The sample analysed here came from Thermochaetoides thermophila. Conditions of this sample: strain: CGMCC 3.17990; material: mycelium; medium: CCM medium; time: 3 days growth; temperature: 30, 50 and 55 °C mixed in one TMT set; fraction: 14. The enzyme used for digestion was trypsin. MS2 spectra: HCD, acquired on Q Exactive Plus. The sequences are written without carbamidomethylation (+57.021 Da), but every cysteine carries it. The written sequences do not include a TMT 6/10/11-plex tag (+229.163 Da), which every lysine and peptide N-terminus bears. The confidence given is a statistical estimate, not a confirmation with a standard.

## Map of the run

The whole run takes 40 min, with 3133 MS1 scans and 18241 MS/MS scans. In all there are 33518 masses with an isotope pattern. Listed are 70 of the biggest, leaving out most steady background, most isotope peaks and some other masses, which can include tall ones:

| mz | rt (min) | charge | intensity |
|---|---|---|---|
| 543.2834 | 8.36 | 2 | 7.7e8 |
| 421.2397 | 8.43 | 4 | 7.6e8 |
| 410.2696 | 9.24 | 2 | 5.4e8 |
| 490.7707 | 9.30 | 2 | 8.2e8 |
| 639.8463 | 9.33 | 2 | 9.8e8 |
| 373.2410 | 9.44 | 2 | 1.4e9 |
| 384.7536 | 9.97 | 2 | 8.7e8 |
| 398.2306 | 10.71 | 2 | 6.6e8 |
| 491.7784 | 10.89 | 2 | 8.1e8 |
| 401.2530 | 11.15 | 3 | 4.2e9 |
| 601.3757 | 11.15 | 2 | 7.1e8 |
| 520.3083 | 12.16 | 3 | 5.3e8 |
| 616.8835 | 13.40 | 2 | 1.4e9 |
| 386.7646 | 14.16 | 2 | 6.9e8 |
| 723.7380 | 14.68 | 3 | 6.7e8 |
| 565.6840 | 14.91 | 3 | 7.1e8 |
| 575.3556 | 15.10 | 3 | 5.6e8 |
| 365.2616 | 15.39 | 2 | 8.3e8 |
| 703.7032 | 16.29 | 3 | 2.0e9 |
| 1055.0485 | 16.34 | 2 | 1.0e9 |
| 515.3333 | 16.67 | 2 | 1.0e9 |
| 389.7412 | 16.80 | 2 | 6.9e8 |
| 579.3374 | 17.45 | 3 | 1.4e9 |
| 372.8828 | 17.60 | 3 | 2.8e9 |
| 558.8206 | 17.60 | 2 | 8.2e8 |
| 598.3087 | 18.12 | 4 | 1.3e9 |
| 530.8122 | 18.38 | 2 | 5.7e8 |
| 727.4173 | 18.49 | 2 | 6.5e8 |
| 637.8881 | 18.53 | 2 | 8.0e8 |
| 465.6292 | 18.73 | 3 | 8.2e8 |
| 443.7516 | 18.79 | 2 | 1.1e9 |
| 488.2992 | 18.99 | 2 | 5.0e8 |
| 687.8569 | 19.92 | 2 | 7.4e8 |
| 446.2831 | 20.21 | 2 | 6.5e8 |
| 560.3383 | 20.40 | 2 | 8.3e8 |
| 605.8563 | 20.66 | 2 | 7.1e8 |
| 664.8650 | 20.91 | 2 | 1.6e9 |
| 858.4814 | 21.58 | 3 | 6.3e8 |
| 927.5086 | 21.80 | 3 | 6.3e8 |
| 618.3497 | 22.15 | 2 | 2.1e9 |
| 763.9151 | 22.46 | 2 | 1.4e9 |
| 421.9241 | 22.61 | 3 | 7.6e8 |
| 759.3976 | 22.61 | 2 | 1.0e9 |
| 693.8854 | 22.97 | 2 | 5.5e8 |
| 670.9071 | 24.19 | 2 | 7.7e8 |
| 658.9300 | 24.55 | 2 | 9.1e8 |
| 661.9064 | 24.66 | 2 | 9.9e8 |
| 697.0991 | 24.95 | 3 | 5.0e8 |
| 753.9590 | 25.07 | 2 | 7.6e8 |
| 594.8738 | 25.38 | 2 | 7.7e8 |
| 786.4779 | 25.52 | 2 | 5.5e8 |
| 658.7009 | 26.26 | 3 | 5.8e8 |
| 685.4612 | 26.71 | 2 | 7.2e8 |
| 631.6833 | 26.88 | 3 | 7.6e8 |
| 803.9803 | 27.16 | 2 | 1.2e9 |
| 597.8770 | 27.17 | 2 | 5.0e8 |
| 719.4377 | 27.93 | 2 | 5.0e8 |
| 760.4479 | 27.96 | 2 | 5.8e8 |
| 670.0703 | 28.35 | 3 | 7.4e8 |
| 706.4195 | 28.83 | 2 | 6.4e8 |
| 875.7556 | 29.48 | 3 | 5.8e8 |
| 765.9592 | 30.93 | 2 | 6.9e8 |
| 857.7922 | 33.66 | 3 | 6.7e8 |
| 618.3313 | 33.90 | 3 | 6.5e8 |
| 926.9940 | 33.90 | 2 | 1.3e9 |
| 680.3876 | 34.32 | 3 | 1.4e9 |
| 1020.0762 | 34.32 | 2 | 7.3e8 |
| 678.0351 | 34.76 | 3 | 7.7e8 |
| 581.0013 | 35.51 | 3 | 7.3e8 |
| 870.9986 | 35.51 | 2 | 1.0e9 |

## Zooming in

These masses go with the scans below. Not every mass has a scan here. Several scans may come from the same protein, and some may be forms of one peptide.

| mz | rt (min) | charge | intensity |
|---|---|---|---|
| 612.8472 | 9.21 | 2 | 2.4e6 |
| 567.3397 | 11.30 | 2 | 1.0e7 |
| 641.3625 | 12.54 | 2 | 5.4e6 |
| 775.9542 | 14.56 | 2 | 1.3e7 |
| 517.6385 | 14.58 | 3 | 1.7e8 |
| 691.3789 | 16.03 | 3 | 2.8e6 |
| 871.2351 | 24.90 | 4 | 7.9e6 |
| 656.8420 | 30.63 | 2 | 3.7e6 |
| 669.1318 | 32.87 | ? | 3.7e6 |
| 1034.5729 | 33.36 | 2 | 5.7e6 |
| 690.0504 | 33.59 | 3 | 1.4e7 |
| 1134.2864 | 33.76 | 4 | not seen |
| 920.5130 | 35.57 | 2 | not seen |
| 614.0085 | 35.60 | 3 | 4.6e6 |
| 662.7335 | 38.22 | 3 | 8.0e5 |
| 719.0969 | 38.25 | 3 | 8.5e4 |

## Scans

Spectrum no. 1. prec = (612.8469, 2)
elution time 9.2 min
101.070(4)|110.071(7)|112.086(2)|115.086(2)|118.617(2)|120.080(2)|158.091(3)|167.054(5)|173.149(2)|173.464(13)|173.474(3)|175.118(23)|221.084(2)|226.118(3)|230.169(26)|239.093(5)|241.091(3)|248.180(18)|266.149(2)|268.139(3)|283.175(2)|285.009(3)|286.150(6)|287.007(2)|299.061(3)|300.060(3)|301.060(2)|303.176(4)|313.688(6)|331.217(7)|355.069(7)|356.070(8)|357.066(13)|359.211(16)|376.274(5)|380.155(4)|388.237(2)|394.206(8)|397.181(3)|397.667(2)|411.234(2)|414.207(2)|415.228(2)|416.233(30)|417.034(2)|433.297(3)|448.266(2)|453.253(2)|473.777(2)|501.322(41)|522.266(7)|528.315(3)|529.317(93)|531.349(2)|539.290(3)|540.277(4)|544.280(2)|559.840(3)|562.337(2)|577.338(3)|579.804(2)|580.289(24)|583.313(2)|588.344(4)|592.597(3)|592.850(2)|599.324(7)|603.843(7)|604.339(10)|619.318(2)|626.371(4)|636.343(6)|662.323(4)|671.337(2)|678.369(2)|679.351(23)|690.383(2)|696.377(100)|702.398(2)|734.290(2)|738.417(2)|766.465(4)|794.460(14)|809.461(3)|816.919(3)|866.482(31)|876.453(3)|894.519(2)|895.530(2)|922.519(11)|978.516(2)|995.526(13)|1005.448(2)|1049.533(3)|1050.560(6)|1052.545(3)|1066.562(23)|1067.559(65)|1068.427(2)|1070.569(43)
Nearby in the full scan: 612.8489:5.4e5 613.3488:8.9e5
Labelled peaks:
175.118	y1 +R
303.176	y2 +Q
599.324	y5 +PAQ
696.377	y6 +P
809.461	y7 +I
866.482	y8 +G
359.211	b1 +E
416.233	b2 +G
529.317	b3 +I
626.371	b4 +P
794.460	b6 +PA
922.519	b7 +Q
158.091	y1-NH3
286.150	y2-NH3
414.207	y3-NH3
679.351	y6-NH3
331.217	a1
388.237	a2
501.322	a3
766.465	a6
894.519	a7
603.843	precursor-H2O^2
604.339	precursor-NH3^2
266.149	int PPA
394.206	int PPAQ
522.266	int PPAQQ
101.070	immonium Q
112.086	immonium R-NH3
230.169	cleaved tag
Possible sequences: {"EGIPPAQQR": "99%"}
Protein: Ubiquitin-like protein (CTHT_0057450, G0SCJ4, Chaetomium thermophilum)

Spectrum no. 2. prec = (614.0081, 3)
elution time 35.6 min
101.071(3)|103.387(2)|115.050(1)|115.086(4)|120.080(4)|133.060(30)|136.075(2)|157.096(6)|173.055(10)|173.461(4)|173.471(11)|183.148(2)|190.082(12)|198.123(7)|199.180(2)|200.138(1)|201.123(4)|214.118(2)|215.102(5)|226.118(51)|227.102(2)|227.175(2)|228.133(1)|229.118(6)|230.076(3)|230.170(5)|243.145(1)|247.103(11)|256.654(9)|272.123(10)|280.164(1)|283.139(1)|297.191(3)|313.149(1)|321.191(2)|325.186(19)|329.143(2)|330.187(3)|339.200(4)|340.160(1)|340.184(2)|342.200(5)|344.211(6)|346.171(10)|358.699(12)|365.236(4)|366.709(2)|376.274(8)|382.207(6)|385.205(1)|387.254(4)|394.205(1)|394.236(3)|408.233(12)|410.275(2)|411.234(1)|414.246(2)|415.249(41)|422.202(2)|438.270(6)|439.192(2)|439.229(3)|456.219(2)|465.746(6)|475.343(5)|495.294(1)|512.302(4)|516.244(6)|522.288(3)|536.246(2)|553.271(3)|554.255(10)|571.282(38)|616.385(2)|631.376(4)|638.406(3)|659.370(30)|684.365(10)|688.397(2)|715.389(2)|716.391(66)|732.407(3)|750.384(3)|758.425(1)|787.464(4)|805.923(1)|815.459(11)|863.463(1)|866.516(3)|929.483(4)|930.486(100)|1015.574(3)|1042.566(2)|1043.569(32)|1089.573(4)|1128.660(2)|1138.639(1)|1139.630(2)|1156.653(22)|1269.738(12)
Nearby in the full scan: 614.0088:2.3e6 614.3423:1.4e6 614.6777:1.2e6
Labelled peaks:
133.060	y1 +N
190.082	y2 +G
247.103	y3 +G
346.171	y4 +V
571.282	y6 +PQ
684.365	y7 +L
344.211	b1 +N
415.249	b2 +A
512.302	b3 +P
659.370	b4 +F
716.391	b5 +G
815.459	b6 +V
930.486	b7 +D
1043.569	b8 +L
1156.653	b9 +L
1269.738	b10 +L
115.050	y1-H2O
173.055	y2-NH3
230.076	y3-NH3
329.143	y4-NH3
554.255	y6-NH3
1138.639	b9-H2O
1139.630	b9-NH3
387.254	a2
631.376	a4
688.397	a5
787.464	a6
1015.574	a8
1128.660	a9
157.096	int GV
198.123	int PQ-CO
199.180	int LL-CO
200.138	int QV-CO
201.123	int DL-CO
214.118	int VGG
215.102	int VD
226.118	int PQ
227.175	int LL
228.133	int QV
229.118	int DL
272.123	int GVD
325.186	int PQV
339.200	int LPQ
342.200	int DLL
382.207	int PQVG
385.205	int GVDL
438.270	int LPQV
439.229	int PQVGG
516.244	int PFGVD
101.071	immonium Q
120.080	immonium F
230.170	cleaved tag
Possible sequences: {"NAPFGVDLLLPQVGGN": "99%"}
Protein: 2-nitropropane dioxygenase-like protein (CTHT_0038630, G0S8M6, Chaetomium thermophilum)

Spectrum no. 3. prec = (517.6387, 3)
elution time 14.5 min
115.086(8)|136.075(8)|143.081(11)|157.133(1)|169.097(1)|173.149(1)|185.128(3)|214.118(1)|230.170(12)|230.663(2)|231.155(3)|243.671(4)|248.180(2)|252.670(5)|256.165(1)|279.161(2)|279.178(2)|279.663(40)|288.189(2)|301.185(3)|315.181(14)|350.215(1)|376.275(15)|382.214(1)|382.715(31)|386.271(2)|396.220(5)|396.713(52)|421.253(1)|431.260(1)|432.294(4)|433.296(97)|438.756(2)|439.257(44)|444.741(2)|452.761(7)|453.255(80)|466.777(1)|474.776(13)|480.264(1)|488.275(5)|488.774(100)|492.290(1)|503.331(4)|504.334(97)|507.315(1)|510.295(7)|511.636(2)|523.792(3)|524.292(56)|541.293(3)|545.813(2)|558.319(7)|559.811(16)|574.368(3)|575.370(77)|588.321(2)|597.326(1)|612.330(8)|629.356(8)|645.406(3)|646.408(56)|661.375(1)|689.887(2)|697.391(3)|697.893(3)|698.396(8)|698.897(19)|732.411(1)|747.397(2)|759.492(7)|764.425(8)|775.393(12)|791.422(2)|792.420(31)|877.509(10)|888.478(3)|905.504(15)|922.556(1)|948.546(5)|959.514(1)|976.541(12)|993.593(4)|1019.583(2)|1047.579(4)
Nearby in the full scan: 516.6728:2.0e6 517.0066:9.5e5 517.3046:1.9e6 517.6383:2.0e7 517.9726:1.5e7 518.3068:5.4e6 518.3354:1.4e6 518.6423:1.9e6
Labelled peaks:
376.275	y1 +K
433.296	y2 +G
504.334	y3 +A
252.670	y3^2
575.370	y4 +A
288.189	y4^2
646.408	y5 +A
759.492	y6 +L
922.556	y7 +Y
993.593	y8 +A
386.271	b1 +R
558.319	b3 +GD
279.663	b3^2
629.356	b4 +A
315.181	b4^2
792.420	b5 +Y
396.713	b5^2
905.504	b6 +L
453.255	b6^2
976.541	b7 +A
488.774	b7^2
1047.579	b8 +A
524.292	b8^2
559.811	b9^2 +A
588.321	b10^2 +G
541.293	b3-NH3
612.330	b4-NH3
775.393	b5-NH3
888.478	b6-NH3
444.741	b6-NH3^2
959.514	b7-NH3
480.264	b7-NH3^2
764.425	a5
877.509	a6
948.546	a7
1019.583	a8
511.636	precursor-H2O^3
115.086	int AA-CO
143.081	int AA
157.133	int LA-CO
185.128	int LA
214.118	int AAA
256.165	int LAA
136.075	immonium Y
230.170	cleaved tag
Possible sequences: {"RGDAYLAAAGK": "99%"}
Protein: 2-nitropropane dioxygenase-like protein (CTHT_0038630, G0S8M6, Chaetomium thermophilum)

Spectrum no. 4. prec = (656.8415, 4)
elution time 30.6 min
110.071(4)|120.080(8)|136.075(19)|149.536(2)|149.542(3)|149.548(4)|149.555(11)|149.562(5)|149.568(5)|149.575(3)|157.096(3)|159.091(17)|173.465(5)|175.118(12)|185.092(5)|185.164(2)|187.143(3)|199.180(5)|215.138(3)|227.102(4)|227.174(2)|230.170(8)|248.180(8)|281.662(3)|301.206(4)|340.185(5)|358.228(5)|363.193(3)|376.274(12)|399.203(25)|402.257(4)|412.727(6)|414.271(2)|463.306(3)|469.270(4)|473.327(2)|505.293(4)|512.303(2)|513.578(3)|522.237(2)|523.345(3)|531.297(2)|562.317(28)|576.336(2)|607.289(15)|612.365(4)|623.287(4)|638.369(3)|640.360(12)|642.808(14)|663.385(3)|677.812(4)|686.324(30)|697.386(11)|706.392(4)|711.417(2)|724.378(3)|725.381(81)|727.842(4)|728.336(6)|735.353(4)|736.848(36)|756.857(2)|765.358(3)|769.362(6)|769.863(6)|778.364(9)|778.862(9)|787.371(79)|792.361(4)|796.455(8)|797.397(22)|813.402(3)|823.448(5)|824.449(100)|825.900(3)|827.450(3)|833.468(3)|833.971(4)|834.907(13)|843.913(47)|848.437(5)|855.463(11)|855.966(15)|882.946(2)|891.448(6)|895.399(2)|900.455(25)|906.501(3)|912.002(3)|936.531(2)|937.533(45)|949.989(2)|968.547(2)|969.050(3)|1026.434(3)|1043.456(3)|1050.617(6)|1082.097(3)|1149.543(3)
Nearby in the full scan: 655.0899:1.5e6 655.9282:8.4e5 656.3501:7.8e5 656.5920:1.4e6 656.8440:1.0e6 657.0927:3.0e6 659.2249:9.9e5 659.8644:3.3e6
Labelled peaks:
175.118	y1 +R
402.257	y3 +AR
531.297	y4 +E
797.397	y6 +HE
399.203	y6^2
522.237	y8^2 +MD
607.289	y10^2 +GI
642.808	y11^2 +A
686.324	y12^2 +S
736.848	y13^2 +T
787.371	y14^2 +T
843.913	y15^2 +L
900.455	y16^2 +I
949.989	y17^2 +V
358.228	b1 +Q
505.293	b2 +F
562.317	b3 +G
725.381	b4 +Y
824.449	b5 +V
937.533	b6 +I
1050.617	b7 +L
895.399	y7-NH3
1026.434	y8-NH3
677.812	y12-NH3^2
727.842	y13-H2O^2
728.336	y13-NH3^2
778.364	y14-H2O^2
778.862	y14-NH3^2
834.907	y15-H2O^2
891.448	y16-H2O^2
697.386	a4
796.455	a5
187.143	int LT-CO
199.180	int IL-CO
215.138	int LT
227.174	int IL
110.071	immonium H
120.080	immonium F
136.075	immonium Y
230.170	cleaved tag
Possible sequences: {"QFGYVILTTSAGIMDHEEARR isolated at M+1": "99%"}
Protein: 40S ribosomal protein S22-like protein (CTHT_0070090, G0SHI0, Chaetomium thermophilum)

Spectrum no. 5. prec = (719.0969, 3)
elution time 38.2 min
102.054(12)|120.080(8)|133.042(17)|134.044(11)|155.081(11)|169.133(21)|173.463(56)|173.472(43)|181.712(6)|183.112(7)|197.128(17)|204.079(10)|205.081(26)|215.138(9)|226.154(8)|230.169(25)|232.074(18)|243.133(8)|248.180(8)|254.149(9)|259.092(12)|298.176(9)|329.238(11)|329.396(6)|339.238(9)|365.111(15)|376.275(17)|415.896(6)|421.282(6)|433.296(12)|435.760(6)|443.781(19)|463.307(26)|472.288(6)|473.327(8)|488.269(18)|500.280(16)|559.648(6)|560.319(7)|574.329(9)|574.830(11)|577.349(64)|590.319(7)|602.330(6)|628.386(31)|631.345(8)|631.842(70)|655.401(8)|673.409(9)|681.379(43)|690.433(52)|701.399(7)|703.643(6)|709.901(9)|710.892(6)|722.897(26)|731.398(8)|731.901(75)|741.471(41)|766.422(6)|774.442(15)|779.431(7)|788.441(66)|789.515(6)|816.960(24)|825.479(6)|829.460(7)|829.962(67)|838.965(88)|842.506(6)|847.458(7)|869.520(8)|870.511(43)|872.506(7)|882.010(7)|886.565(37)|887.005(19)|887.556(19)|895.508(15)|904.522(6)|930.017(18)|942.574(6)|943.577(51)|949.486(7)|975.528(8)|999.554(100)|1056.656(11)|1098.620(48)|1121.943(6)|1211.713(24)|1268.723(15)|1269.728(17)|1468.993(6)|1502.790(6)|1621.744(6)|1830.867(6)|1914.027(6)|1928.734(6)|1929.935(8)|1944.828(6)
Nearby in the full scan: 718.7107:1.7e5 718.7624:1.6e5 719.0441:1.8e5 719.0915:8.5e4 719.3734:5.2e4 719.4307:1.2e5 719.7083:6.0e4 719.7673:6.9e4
Labelled peaks:
376.275	y1 +K
463.307	y2 +S
577.349	y3 +N
690.433	y4 +L
443.781	y6^2 +PV
943.577	y7 +G
472.288	y7^2
1056.656	y8 +L
329.238	b1 +V
628.386	b4 +EGL
741.471	b5 +L
870.511	b6 +E
999.554	b7 +E
1098.620	b8 +V
1211.713	b9 +L
1268.723	b10 +G
560.319	y3-NH3
673.409	y4-NH3
869.520	y6-NH3
904.522	y15-H2O^2
254.149	int GPV
102.054	immonium E
230.169	cleaved tag
1269.728	b10 isotope
Possible sequences: {"VEGLLEEVLGPVLNSK isolated at M+1": "99%"}
Protein: Serine/threonine-protein phosphatase 2A activator (CTHT_0042360, G0SAI0, Chaetomium thermophilum)

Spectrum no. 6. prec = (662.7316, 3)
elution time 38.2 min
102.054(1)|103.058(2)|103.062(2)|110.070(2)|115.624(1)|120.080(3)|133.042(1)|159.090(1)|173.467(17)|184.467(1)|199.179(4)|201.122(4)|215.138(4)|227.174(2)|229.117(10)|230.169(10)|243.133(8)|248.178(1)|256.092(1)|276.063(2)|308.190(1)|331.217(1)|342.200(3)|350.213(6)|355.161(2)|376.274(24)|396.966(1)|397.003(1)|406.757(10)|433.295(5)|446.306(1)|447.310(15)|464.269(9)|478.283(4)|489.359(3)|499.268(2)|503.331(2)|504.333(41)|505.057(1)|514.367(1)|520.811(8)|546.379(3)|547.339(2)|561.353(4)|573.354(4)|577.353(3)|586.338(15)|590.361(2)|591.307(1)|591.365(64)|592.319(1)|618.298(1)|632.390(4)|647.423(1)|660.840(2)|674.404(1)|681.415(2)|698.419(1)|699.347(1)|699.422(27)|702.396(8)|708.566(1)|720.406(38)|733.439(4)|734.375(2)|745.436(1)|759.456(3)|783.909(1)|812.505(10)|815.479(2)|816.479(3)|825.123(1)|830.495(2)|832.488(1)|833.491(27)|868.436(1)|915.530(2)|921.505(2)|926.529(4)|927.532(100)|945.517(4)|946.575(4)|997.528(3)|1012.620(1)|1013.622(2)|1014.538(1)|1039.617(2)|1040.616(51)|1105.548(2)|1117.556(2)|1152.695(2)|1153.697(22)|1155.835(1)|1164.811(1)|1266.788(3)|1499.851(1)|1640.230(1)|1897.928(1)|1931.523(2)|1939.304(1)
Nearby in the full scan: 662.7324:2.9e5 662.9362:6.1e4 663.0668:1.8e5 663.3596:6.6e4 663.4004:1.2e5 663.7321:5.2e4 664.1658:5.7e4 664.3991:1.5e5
Labelled peaks:
376.274	y1 +K
447.310	y2 +A
504.333	y3 +G
591.365	y4 +S
720.406	y5 +E
833.491	y6 +I
946.575	y7 +I
586.338	b3 +LNE
699.422	b4 +L
812.505	b5 +I
927.532	b6 +D
1040.616	b7 +I
1153.697	b8 +I
1266.788	b9 +I
573.354	y4-H2O
702.396	y5-H2O
815.479	y6-H2O
681.415	b4-H2O
1012.620	a7
199.179	int LI-CO
201.122	int ID-CO
215.138	int EL-CO
227.174	int LI
229.117	int ID
243.133	int EL
342.200	int LID
102.054	immonium E
230.169	cleaved tag
Possible sequences: {"LNELIDIIIESGAK": "99%"}
Protein: 2-nitropropane dioxygenase-like protein (CTHT_0038630, G0S8M6, Chaetomium thermophilum)

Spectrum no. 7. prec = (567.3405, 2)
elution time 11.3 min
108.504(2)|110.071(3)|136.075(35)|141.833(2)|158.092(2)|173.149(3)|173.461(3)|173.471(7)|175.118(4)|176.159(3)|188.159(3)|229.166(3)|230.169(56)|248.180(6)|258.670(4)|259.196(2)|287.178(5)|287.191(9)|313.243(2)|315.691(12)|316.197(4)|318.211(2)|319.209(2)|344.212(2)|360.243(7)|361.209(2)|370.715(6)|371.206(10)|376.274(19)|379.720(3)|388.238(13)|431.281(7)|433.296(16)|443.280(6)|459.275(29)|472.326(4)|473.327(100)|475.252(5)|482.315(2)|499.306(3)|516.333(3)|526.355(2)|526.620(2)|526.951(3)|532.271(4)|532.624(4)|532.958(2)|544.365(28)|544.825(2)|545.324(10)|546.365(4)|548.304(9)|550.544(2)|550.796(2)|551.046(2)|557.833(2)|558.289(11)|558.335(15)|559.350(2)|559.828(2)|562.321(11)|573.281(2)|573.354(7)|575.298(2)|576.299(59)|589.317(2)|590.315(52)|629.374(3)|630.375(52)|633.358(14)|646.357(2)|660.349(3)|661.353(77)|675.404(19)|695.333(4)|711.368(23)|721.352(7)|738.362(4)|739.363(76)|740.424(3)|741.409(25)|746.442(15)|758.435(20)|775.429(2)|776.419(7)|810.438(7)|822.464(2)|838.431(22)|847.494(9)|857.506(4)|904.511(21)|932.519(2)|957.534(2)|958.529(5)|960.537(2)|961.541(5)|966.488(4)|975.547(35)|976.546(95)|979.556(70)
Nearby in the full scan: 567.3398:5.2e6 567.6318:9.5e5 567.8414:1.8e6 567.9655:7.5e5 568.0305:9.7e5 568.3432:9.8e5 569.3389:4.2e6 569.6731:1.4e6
Labelled peaks:
376.274	y1 +K
473.327	y2 +P
544.365	y3 +A
675.404	y4 +M
746.442	y5 +A
847.494	y6 +T
287.191	b1 +G
388.238	b2 +T
459.275	b3 +A
590.315	b4 +M
661.353	b5 +A
526.355	y3-H2O
259.196	a1
360.243	a2
431.281	a3
562.321	a4
633.358	a5
558.335	precursor-H2O^2
230.169	cleaved tag
Possible sequences: {"GTAMAPK": "99%"}
Protein: Uncharacterized protein (CTHT_0012340, G0S149, Chaetomium thermophilum)

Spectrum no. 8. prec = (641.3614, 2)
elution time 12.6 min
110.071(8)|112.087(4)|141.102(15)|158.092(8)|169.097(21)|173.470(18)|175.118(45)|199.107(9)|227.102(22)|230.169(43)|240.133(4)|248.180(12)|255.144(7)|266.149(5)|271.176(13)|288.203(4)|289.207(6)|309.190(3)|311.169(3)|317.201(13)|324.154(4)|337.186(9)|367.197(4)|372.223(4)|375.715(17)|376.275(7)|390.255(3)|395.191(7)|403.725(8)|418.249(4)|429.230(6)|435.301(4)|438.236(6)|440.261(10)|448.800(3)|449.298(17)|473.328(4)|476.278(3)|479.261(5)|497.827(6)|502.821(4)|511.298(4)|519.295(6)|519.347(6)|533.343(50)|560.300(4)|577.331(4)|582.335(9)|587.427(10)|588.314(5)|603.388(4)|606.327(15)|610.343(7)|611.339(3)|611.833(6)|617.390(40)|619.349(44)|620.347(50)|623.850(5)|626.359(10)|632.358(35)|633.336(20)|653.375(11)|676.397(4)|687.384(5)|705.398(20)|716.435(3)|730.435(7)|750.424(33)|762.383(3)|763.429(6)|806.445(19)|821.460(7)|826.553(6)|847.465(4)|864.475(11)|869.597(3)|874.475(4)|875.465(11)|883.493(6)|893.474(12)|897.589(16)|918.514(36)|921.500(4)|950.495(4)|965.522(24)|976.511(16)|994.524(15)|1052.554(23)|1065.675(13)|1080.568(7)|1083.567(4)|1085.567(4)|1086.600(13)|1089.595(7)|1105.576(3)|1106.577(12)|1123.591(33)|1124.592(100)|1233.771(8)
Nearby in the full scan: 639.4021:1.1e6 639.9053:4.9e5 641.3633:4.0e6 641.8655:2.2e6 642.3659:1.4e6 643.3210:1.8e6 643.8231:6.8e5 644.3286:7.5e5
Labelled peaks:
175.118	y1 +R
288.203	y2 +L
476.278	y4 +ST
577.331	y5 +T
676.397	y6 +V
763.429	y7 +S
864.475	y8 +T
965.522	y9 +T
317.201	b1 +S
418.249	b2 +T
519.295	b3 +T
606.327	b4 +S
705.398	b5 +V
806.445	b6 +T
893.474	b7 +S
994.524	b8 +T
158.092	y1-NH3
271.176	y2-NH3
372.223	y3-NH3
560.300	y5-NH3
588.314	b4-H2O
687.384	b5-H2O
875.465	b7-H2O
976.511	b8-H2O
1089.595	b9-H2O
289.207	a1
390.255	a2
632.358	precursor-H2O^2
112.087	immonium R-NH3
230.169	cleaved tag
Possible sequences: {"STTSVTSTLR": "99%"}
Protein: Methyltransferase-like protein (CTHT_0029030, G0S816, Chaetomium thermophilum)

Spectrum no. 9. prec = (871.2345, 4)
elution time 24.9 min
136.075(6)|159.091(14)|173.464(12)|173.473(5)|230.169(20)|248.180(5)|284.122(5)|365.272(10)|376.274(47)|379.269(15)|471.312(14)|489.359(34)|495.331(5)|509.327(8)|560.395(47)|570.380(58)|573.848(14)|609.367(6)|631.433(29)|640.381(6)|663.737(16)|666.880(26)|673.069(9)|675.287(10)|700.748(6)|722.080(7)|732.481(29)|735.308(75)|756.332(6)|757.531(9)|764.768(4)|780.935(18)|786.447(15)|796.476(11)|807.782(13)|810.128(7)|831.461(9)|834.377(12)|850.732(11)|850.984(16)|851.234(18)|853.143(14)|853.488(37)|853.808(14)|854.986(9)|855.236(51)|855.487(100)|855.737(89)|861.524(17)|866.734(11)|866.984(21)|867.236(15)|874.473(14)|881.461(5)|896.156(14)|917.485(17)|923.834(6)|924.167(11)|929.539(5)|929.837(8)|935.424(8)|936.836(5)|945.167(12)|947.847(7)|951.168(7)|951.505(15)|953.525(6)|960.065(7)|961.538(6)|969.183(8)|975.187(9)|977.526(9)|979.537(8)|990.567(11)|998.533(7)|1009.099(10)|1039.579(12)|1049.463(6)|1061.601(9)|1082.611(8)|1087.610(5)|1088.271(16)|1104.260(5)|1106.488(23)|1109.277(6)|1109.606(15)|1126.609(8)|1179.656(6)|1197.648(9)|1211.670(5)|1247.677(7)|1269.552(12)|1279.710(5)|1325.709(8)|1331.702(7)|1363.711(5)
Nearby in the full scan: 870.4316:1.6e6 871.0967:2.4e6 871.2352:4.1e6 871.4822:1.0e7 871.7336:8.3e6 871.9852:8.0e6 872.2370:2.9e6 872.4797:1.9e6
Labelled peaks:
376.274	y1 +K
489.359	y2 +I
560.395	y3 +A
631.433	y4 +A
732.481	y5 +T
861.524	y6 +E
990.567	y7 +E
1061.601	y8 +A
961.538	y14^2
757.531	b3 +GKI
379.269	b3^2
509.327	b5^2 +PY
573.848	b6^2 +E
609.367	b7^2 +A
666.880	b8^2 +D
780.935	b10^2 +LD
1009.099	b12^2 +KV
673.069	b12^3
1082.611	b13^2 +M[Oxidation]
722.080	b13^3
764.768	b15^3 +AG
807.782	b16^3 +E
831.461	b17^3 +A
874.473	b18^3 +E
917.485	b19^3 +E
951.168	b20^3 +T
998.533	b22^3 +AA
929.539	y14-CH4SO^2
855.236	precursor-CH4SO^4
866.734	precursor-H2O^4
866.984	precursor-NH3^4
136.075	immonium Y
230.169	cleaved tag
855.487	precursor-CH4SO^4 isotope
855.737	precursor-CH4SO^4 2nd isotope
867.236	precursor-NH3^4 isotope
951.505	b20^3 isotope
Possible sequences: {"GKIPYEADLDKVM[Oxidation]AGEAEETAAIK": "99%"}
Protein: 2-nitropropane dioxygenase-like protein (CTHT_0038630, G0S8M6, Chaetomium thermophilum)

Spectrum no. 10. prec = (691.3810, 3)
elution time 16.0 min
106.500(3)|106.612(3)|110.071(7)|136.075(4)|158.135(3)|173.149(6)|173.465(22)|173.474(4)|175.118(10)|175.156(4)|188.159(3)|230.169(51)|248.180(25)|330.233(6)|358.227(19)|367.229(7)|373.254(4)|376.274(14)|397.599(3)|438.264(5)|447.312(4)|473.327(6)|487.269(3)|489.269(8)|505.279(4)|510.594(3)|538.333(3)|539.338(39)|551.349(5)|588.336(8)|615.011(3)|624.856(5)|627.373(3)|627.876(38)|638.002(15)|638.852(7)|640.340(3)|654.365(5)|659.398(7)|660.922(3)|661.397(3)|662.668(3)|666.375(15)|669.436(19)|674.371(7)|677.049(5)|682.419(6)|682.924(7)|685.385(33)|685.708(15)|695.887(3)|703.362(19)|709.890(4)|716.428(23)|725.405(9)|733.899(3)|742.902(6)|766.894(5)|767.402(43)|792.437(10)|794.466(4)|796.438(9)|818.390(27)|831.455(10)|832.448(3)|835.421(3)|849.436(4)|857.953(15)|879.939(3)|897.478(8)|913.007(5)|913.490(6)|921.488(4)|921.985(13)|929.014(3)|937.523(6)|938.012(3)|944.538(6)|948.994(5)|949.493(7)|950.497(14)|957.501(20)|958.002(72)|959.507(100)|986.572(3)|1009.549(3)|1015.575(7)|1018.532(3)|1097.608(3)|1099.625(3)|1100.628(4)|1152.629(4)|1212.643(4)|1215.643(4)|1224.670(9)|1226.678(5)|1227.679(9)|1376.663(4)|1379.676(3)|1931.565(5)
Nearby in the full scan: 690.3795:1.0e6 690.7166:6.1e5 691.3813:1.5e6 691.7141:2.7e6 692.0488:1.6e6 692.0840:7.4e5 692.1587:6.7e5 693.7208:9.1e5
Labelled peaks:
376.274	y1 +K
539.338	y2 +Y
654.365	y3 +D
725.405	y4 +A
796.438	y5 +A
897.478	y6 +T
627.876	y7^2 +K
685.385	y8^2 +D
742.902	y9^2 +D
792.437	y10^2 +V
857.953	y11^2 +M
358.227	b1 +Q
489.269	b2 +M
588.336	b3 +V
703.362	b4 +D
818.390	b5 +D
638.852	b7^2 +KT
674.371	b8^2 +A
709.890	b9^2 +A
767.402	b10^2 +D
733.899	y9-H2O^2
849.436	y11-NH3^2
330.233	a1
685.708	precursor-NH3^3
136.075	immonium Y
230.169	cleaved tag
Possible sequences: {"QMVDDKTAADYK": "99%"}
Protein: Ubiquitin-like protein (CTHT_0057450, G0SCJ4, Chaetomium thermophilum)

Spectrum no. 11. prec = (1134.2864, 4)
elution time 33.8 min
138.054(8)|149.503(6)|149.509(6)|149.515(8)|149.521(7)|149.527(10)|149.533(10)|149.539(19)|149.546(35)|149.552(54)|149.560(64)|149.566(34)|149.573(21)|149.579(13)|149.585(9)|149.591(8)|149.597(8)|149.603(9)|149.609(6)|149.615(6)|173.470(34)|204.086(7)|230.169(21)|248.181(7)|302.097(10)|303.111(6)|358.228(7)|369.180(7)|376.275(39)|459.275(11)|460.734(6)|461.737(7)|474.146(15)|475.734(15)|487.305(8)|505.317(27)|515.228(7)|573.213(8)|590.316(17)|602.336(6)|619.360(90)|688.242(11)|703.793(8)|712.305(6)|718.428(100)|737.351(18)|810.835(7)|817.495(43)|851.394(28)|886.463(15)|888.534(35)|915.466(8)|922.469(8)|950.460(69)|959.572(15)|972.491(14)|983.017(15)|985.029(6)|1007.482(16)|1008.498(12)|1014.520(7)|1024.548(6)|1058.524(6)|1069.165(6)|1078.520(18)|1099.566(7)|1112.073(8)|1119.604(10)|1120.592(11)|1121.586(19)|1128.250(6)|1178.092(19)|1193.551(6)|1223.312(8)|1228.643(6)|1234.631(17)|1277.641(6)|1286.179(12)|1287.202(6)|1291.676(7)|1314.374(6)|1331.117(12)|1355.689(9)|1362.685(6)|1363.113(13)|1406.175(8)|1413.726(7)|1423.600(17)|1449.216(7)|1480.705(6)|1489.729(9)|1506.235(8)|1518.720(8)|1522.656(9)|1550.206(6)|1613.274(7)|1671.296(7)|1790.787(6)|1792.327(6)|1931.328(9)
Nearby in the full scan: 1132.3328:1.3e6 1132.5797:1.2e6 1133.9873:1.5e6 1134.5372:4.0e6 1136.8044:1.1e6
Labelled peaks:
376.275	y1 +K
505.317	y2 +E
619.360	y3 +N
718.428	y4 +V
817.495	y5 +V
888.534	y6 +A
959.572	y7 +A
1119.604	y8 +C
983.017	y15^2
1178.092	y18^2 +DQF
1234.631	y19^2 +L
1355.689	y21^2 +EL
1506.235	y24^2 +DAD
1613.274	y26^2 +DV
358.228	b2 +GA
459.275	b3 +T
590.316	b4 +M
737.351	b5 +M[Oxidation]
851.394	b6 +N
950.460	b7 +V
1007.482	b8 +G
1078.520	b9 +A
1193.551	b10 +D
1423.600	b12 +DD
1522.656	b13 +V
1363.113	b23^2
487.305	y2-H2O
602.336	y3-NH3
1112.073	y17-NH3^2
886.463	b7-CH4SO
1014.520	b9-CH4SO
922.469	a7
302.097	int ADD
303.111	int CAA
230.169	cleaved tag
Possible sequences: {"GATMM[Oxidation]NVGADDDVDADELLDQFRPYLMGQCAAVVNEK isolated at M+1": "98%"}
Protein: 2-nitropropane dioxygenase-like protein (CTHT_0038630, G0S8M6, Chaetomium thermophilum)

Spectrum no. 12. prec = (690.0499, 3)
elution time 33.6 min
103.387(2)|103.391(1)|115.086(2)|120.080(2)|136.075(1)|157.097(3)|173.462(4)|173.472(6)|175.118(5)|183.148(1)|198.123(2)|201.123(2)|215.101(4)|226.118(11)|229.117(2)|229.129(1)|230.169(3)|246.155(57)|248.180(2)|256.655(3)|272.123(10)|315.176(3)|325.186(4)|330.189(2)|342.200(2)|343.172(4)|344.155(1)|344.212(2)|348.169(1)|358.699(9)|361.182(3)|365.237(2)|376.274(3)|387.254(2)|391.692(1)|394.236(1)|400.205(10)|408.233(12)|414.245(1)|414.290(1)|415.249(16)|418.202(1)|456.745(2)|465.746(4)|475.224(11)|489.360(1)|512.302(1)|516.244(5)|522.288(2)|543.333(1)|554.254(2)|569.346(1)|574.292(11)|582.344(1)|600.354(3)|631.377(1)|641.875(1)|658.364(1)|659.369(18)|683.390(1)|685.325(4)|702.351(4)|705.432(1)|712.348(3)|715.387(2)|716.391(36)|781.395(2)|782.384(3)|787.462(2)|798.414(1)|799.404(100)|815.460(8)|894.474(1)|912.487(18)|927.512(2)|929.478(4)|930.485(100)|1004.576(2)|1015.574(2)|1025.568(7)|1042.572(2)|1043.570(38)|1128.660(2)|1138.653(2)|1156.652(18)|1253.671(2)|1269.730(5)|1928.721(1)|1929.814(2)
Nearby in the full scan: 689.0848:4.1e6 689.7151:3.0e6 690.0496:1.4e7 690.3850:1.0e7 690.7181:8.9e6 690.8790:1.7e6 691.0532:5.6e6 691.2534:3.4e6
Against scan 2, this peptide measures about 228.13 Da heavier. Recurring here: scan 2's b3, b4, b5, b6, b7, b8, b9 and b10. Shifted by that mass: that scan's y1 to 361.182 (y3 here), y2 to 418.202 (y4 here), y3 to 475.224 (y5 here), y4 to 574.292 (y6 here), y6 to 799.404 (y8 here).
Labelled peaks:
175.118	y1 +R
246.155	y2 +A
361.182	y3 +N[Deamidated]
418.202	y4 +G
475.224	y5 +G
574.292	y6 +V
702.351	y7 +Q
799.404	y8 +P
400.205	y8^2
912.487	y9 +L
456.745	y9^2
1025.568	y10 +L
1138.653	y11 +L
1253.671	y12 +D
344.212	b1 +N
415.249	b2 +A
512.302	b3 +P
659.369	b4 +F
716.391	b5 +G
815.460	b6 +V
930.485	b7 +D
1043.570	b8 +L
1156.652	b9 +L
1269.730	b10 +L
229.129	y2-NH3
343.172	y3-H2O
344.155	y3-NH3
685.325	y7-NH3
782.384	y8-NH3
391.692	y8-NH3^2
387.254	a2
631.377	a4
787.462	a6
1015.574	a8
1128.660	a9
157.097	int GV
198.123	int PQ-CO
201.123	int DL-CO
215.101	int VD
226.118	int PQ
229.117	int DL
272.123	int GVD
325.186	int PQV
342.200	int DLL
516.244	int PFGVD
554.254	int PQVGGN[Deamidated]
120.080	immonium F
230.169	cleaved tag
Possible sequences: {"NAPFGVDLLLPQVGGN[Deamidated]AR": "99%"}
Protein: 2-nitropropane dioxygenase-like protein (CTHT_0038630, G0S8M6, Chaetomium thermophilum)

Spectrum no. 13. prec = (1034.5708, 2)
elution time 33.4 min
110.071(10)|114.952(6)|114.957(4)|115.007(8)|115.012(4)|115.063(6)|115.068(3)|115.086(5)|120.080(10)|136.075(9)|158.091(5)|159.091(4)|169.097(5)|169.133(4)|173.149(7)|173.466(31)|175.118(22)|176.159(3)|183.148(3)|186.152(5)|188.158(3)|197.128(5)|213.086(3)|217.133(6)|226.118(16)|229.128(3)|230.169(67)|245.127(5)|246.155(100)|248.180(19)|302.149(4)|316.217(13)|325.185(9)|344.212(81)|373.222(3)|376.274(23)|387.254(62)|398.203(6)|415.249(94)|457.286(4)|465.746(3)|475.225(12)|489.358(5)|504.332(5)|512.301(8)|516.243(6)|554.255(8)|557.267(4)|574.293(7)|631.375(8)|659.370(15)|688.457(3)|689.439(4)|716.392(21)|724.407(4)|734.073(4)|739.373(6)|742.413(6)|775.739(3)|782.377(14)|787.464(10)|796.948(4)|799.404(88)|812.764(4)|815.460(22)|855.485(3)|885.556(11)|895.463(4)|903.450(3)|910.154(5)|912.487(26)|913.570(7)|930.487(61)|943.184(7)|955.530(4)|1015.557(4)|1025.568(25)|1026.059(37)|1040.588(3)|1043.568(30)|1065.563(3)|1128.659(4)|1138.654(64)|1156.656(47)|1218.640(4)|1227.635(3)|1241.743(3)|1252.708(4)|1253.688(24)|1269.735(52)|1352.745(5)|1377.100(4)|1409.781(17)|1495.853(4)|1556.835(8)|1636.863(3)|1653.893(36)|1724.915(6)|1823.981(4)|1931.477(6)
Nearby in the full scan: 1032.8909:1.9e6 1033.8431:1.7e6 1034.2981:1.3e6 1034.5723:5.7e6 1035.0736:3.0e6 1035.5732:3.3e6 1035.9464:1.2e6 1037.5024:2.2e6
Same neutral mass as scan 12, at another charge and at about the same time. Recurring here: scan 12's y2, y5, y6, y8, y9, y10, y11 and y12.
Labelled peaks:
175.118	y1 +R
246.155	y2 +A
475.225	y5 +GGN[Deamidated]
574.293	y6 +V
799.404	y8 +PQ
912.487	y9 +L
1025.568	y10 +L
1138.654	y11 +L
1253.688	y12 +D
1352.745	y13 +V
1409.781	y14 +G
1556.835	y15 +F
1653.893	y16 +P
1724.915	y17 +A
344.212	b1 +N
415.249	b2 +A
512.301	b3 +P
659.370	b4 +F
716.392	b5 +G
815.460	b6 +V
930.487	b7 +D
1043.568	b8 +L
1156.656	b9 +L
1269.735	b10 +L
158.091	y1-NH3
229.128	y2-NH3
557.267	y6-NH3
782.377	y8-NH3
895.463	y9-NH3
1636.863	y16-NH3
1252.708	b10-NH3
316.217	a1
387.254	a2
631.375	a4
787.464	a6
1128.659	a9
1241.743	a10
1026.059	precursor-NH3^2
169.097	int AP
217.133	int PF-CO
226.118	int PQ
245.127	int PF
302.149	int PFG
325.185	int PQV
516.243	int PFGVD
554.255	int PQVGGN[Deamidated]
120.080	immonium F
230.169	cleaved tag
Possible sequences: {"NAPFGVDLLLPQVGGN[Deamidated]AR": "98%"}
Protein: 2-nitropropane dioxygenase-like protein (CTHT_0038630, G0S8M6, Chaetomium thermophilum)

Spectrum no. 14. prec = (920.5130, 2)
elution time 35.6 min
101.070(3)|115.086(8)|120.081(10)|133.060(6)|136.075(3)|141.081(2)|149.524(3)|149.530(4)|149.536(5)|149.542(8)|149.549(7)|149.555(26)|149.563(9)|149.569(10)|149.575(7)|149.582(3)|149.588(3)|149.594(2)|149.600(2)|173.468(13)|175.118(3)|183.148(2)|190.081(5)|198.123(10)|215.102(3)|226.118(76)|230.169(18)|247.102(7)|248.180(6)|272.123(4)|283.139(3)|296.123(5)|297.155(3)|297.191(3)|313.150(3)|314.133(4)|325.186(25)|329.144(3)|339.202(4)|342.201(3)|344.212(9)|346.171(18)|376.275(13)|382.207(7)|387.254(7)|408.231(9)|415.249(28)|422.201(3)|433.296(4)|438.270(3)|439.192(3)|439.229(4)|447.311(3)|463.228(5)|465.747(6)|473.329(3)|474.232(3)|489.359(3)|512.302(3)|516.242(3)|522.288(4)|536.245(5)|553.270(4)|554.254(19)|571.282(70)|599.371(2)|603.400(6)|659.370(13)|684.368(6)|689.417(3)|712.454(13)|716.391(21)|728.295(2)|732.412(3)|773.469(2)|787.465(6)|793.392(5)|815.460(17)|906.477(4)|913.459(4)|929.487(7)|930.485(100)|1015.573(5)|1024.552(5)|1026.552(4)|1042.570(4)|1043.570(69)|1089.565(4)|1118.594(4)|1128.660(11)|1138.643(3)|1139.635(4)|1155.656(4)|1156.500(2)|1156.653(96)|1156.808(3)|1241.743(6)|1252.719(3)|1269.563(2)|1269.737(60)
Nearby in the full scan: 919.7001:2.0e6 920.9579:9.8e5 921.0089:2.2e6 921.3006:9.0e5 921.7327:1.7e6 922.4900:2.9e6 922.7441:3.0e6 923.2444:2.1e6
Same neutral mass as scan 2, in a different charge state and at about the same time. Shared peaks include that scan's b9, b10, y1, y2, y3, y4, y6 and y7.
Labelled peaks:
133.060	y1 +N
190.081	y2 +G
247.102	y3 +G
346.171	y4 +V
474.232	y5 +Q
571.282	y6 +P
684.368	y7 +L
344.212	b1 +N
415.249	b2 +A
512.302	b3 +P
659.370	b4 +F
716.391	b5 +G
815.460	b6 +V
930.485	b7 +D
1043.570	b8 +L
1156.653	b9 +L
1269.737	b10 +L
329.144	y4-NH3
554.254	y6-NH3
913.459	b7-NH3
1026.552	b8-NH3
1138.643	b9-H2O
1139.635	b9-NH3
1252.719	b10-NH3
387.254	a2
787.465	a6
1015.573	a8
1128.660	a9
1241.743	a10
198.123	int PQ-CO
215.102	int VD
226.118	int PQ
272.123	int GVD
325.186	int PQV
339.202	int LPQ
342.201	int DLL
382.207	int PQVG
438.270	int LPQV
439.229	int PQVGG
516.242	int PFGVD
101.070	immonium Q
120.081	immonium F
230.169	cleaved tag
Possible sequences: {"NAPFGVDLLLPQVGGN": "99%"}
Protein: 2-nitropropane dioxygenase-like protein (CTHT_0038630, G0S8M6, Chaetomium thermophilum)

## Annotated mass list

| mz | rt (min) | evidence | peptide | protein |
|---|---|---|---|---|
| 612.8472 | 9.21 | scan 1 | EGIPPAQQR | Ubiquitin-like protein (G0SCJ4) |
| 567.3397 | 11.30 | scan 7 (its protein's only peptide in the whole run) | GTAMAPK | Uncharacterized protein (G0S149) (rests on one peptide) |
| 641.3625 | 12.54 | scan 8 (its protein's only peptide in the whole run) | STTSVTSTLR | Methyltransferase-like protein (G0S816) (rests on one peptide) |
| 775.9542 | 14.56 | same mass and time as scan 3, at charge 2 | RGDAYLAAAGK | 2-nitropropane dioxygenase-like protein (G0S8M6) |
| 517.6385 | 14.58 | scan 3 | RGDAYLAAAGK | 2-nitropropane dioxygenase-like protein (G0S8M6) |
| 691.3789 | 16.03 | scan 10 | QMVDDKTAADYK | Ubiquitin-like protein (G0SCJ4) |
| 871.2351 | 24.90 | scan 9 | GKIPYEADLDKVM[Oxidation]AGEAEETAAIK | 2-nitropropane dioxygenase-like protein (G0S8M6) |
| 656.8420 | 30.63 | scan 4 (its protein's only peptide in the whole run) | QFGYVILTTSAGIMDHEEARR isolated at M+1 | 40S ribosomal protein S22-like protein (G0SHI0) (rests on one peptide) |
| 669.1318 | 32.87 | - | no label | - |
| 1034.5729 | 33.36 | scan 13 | NAPFGVDLLLPQVGGN[Deamidated]AR | 2-nitropropane dioxygenase-like protein (G0S8M6) |
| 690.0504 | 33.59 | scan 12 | NAPFGVDLLLPQVGGN[Deamidated]AR | 2-nitropropane dioxygenase-like protein (G0S8M6) |
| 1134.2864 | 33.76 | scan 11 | GATMM[Oxidation]NVGADDDVDADELLDQFRPYLMGQCAAVVNEK isolated at M+1 | 2-nitropropane dioxygenase-like protein (G0S8M6) |
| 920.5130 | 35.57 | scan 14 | NAPFGVDLLLPQVGGN | 2-nitropropane dioxygenase-like protein (G0S8M6) |
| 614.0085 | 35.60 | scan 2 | NAPFGVDLLLPQVGGN | 2-nitropropane dioxygenase-like protein (G0S8M6) |
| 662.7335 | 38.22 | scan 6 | LNELIDIIIESGAK | 2-nitropropane dioxygenase-like protein (G0S8M6) |
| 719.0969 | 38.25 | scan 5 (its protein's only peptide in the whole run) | VEGLLEEVLGPVLNSK isolated at M+1 | Serine/threonine-protein phosphatase 2A activator (G0SAI0) (rests on one peptide) |

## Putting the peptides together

- Scans 1 and 10: 2 peptides of Ubiquitin-like protein (CTHT_0057450, G0SCJ4, Chaetomium thermophilum). These scans cover residues 34-42 and 49-60 of its 77 residues.
- Scans 2, 3, 6, 9, 11, 12, 13 and 14: 6 peptides of 2-nitropropane dioxygenase-like protein (CTHT_0038630, G0S8M6, Chaetomium thermophilum). These scans cover residues 72-89, 100-113, 289-349 and 369-379 of its 382 residues.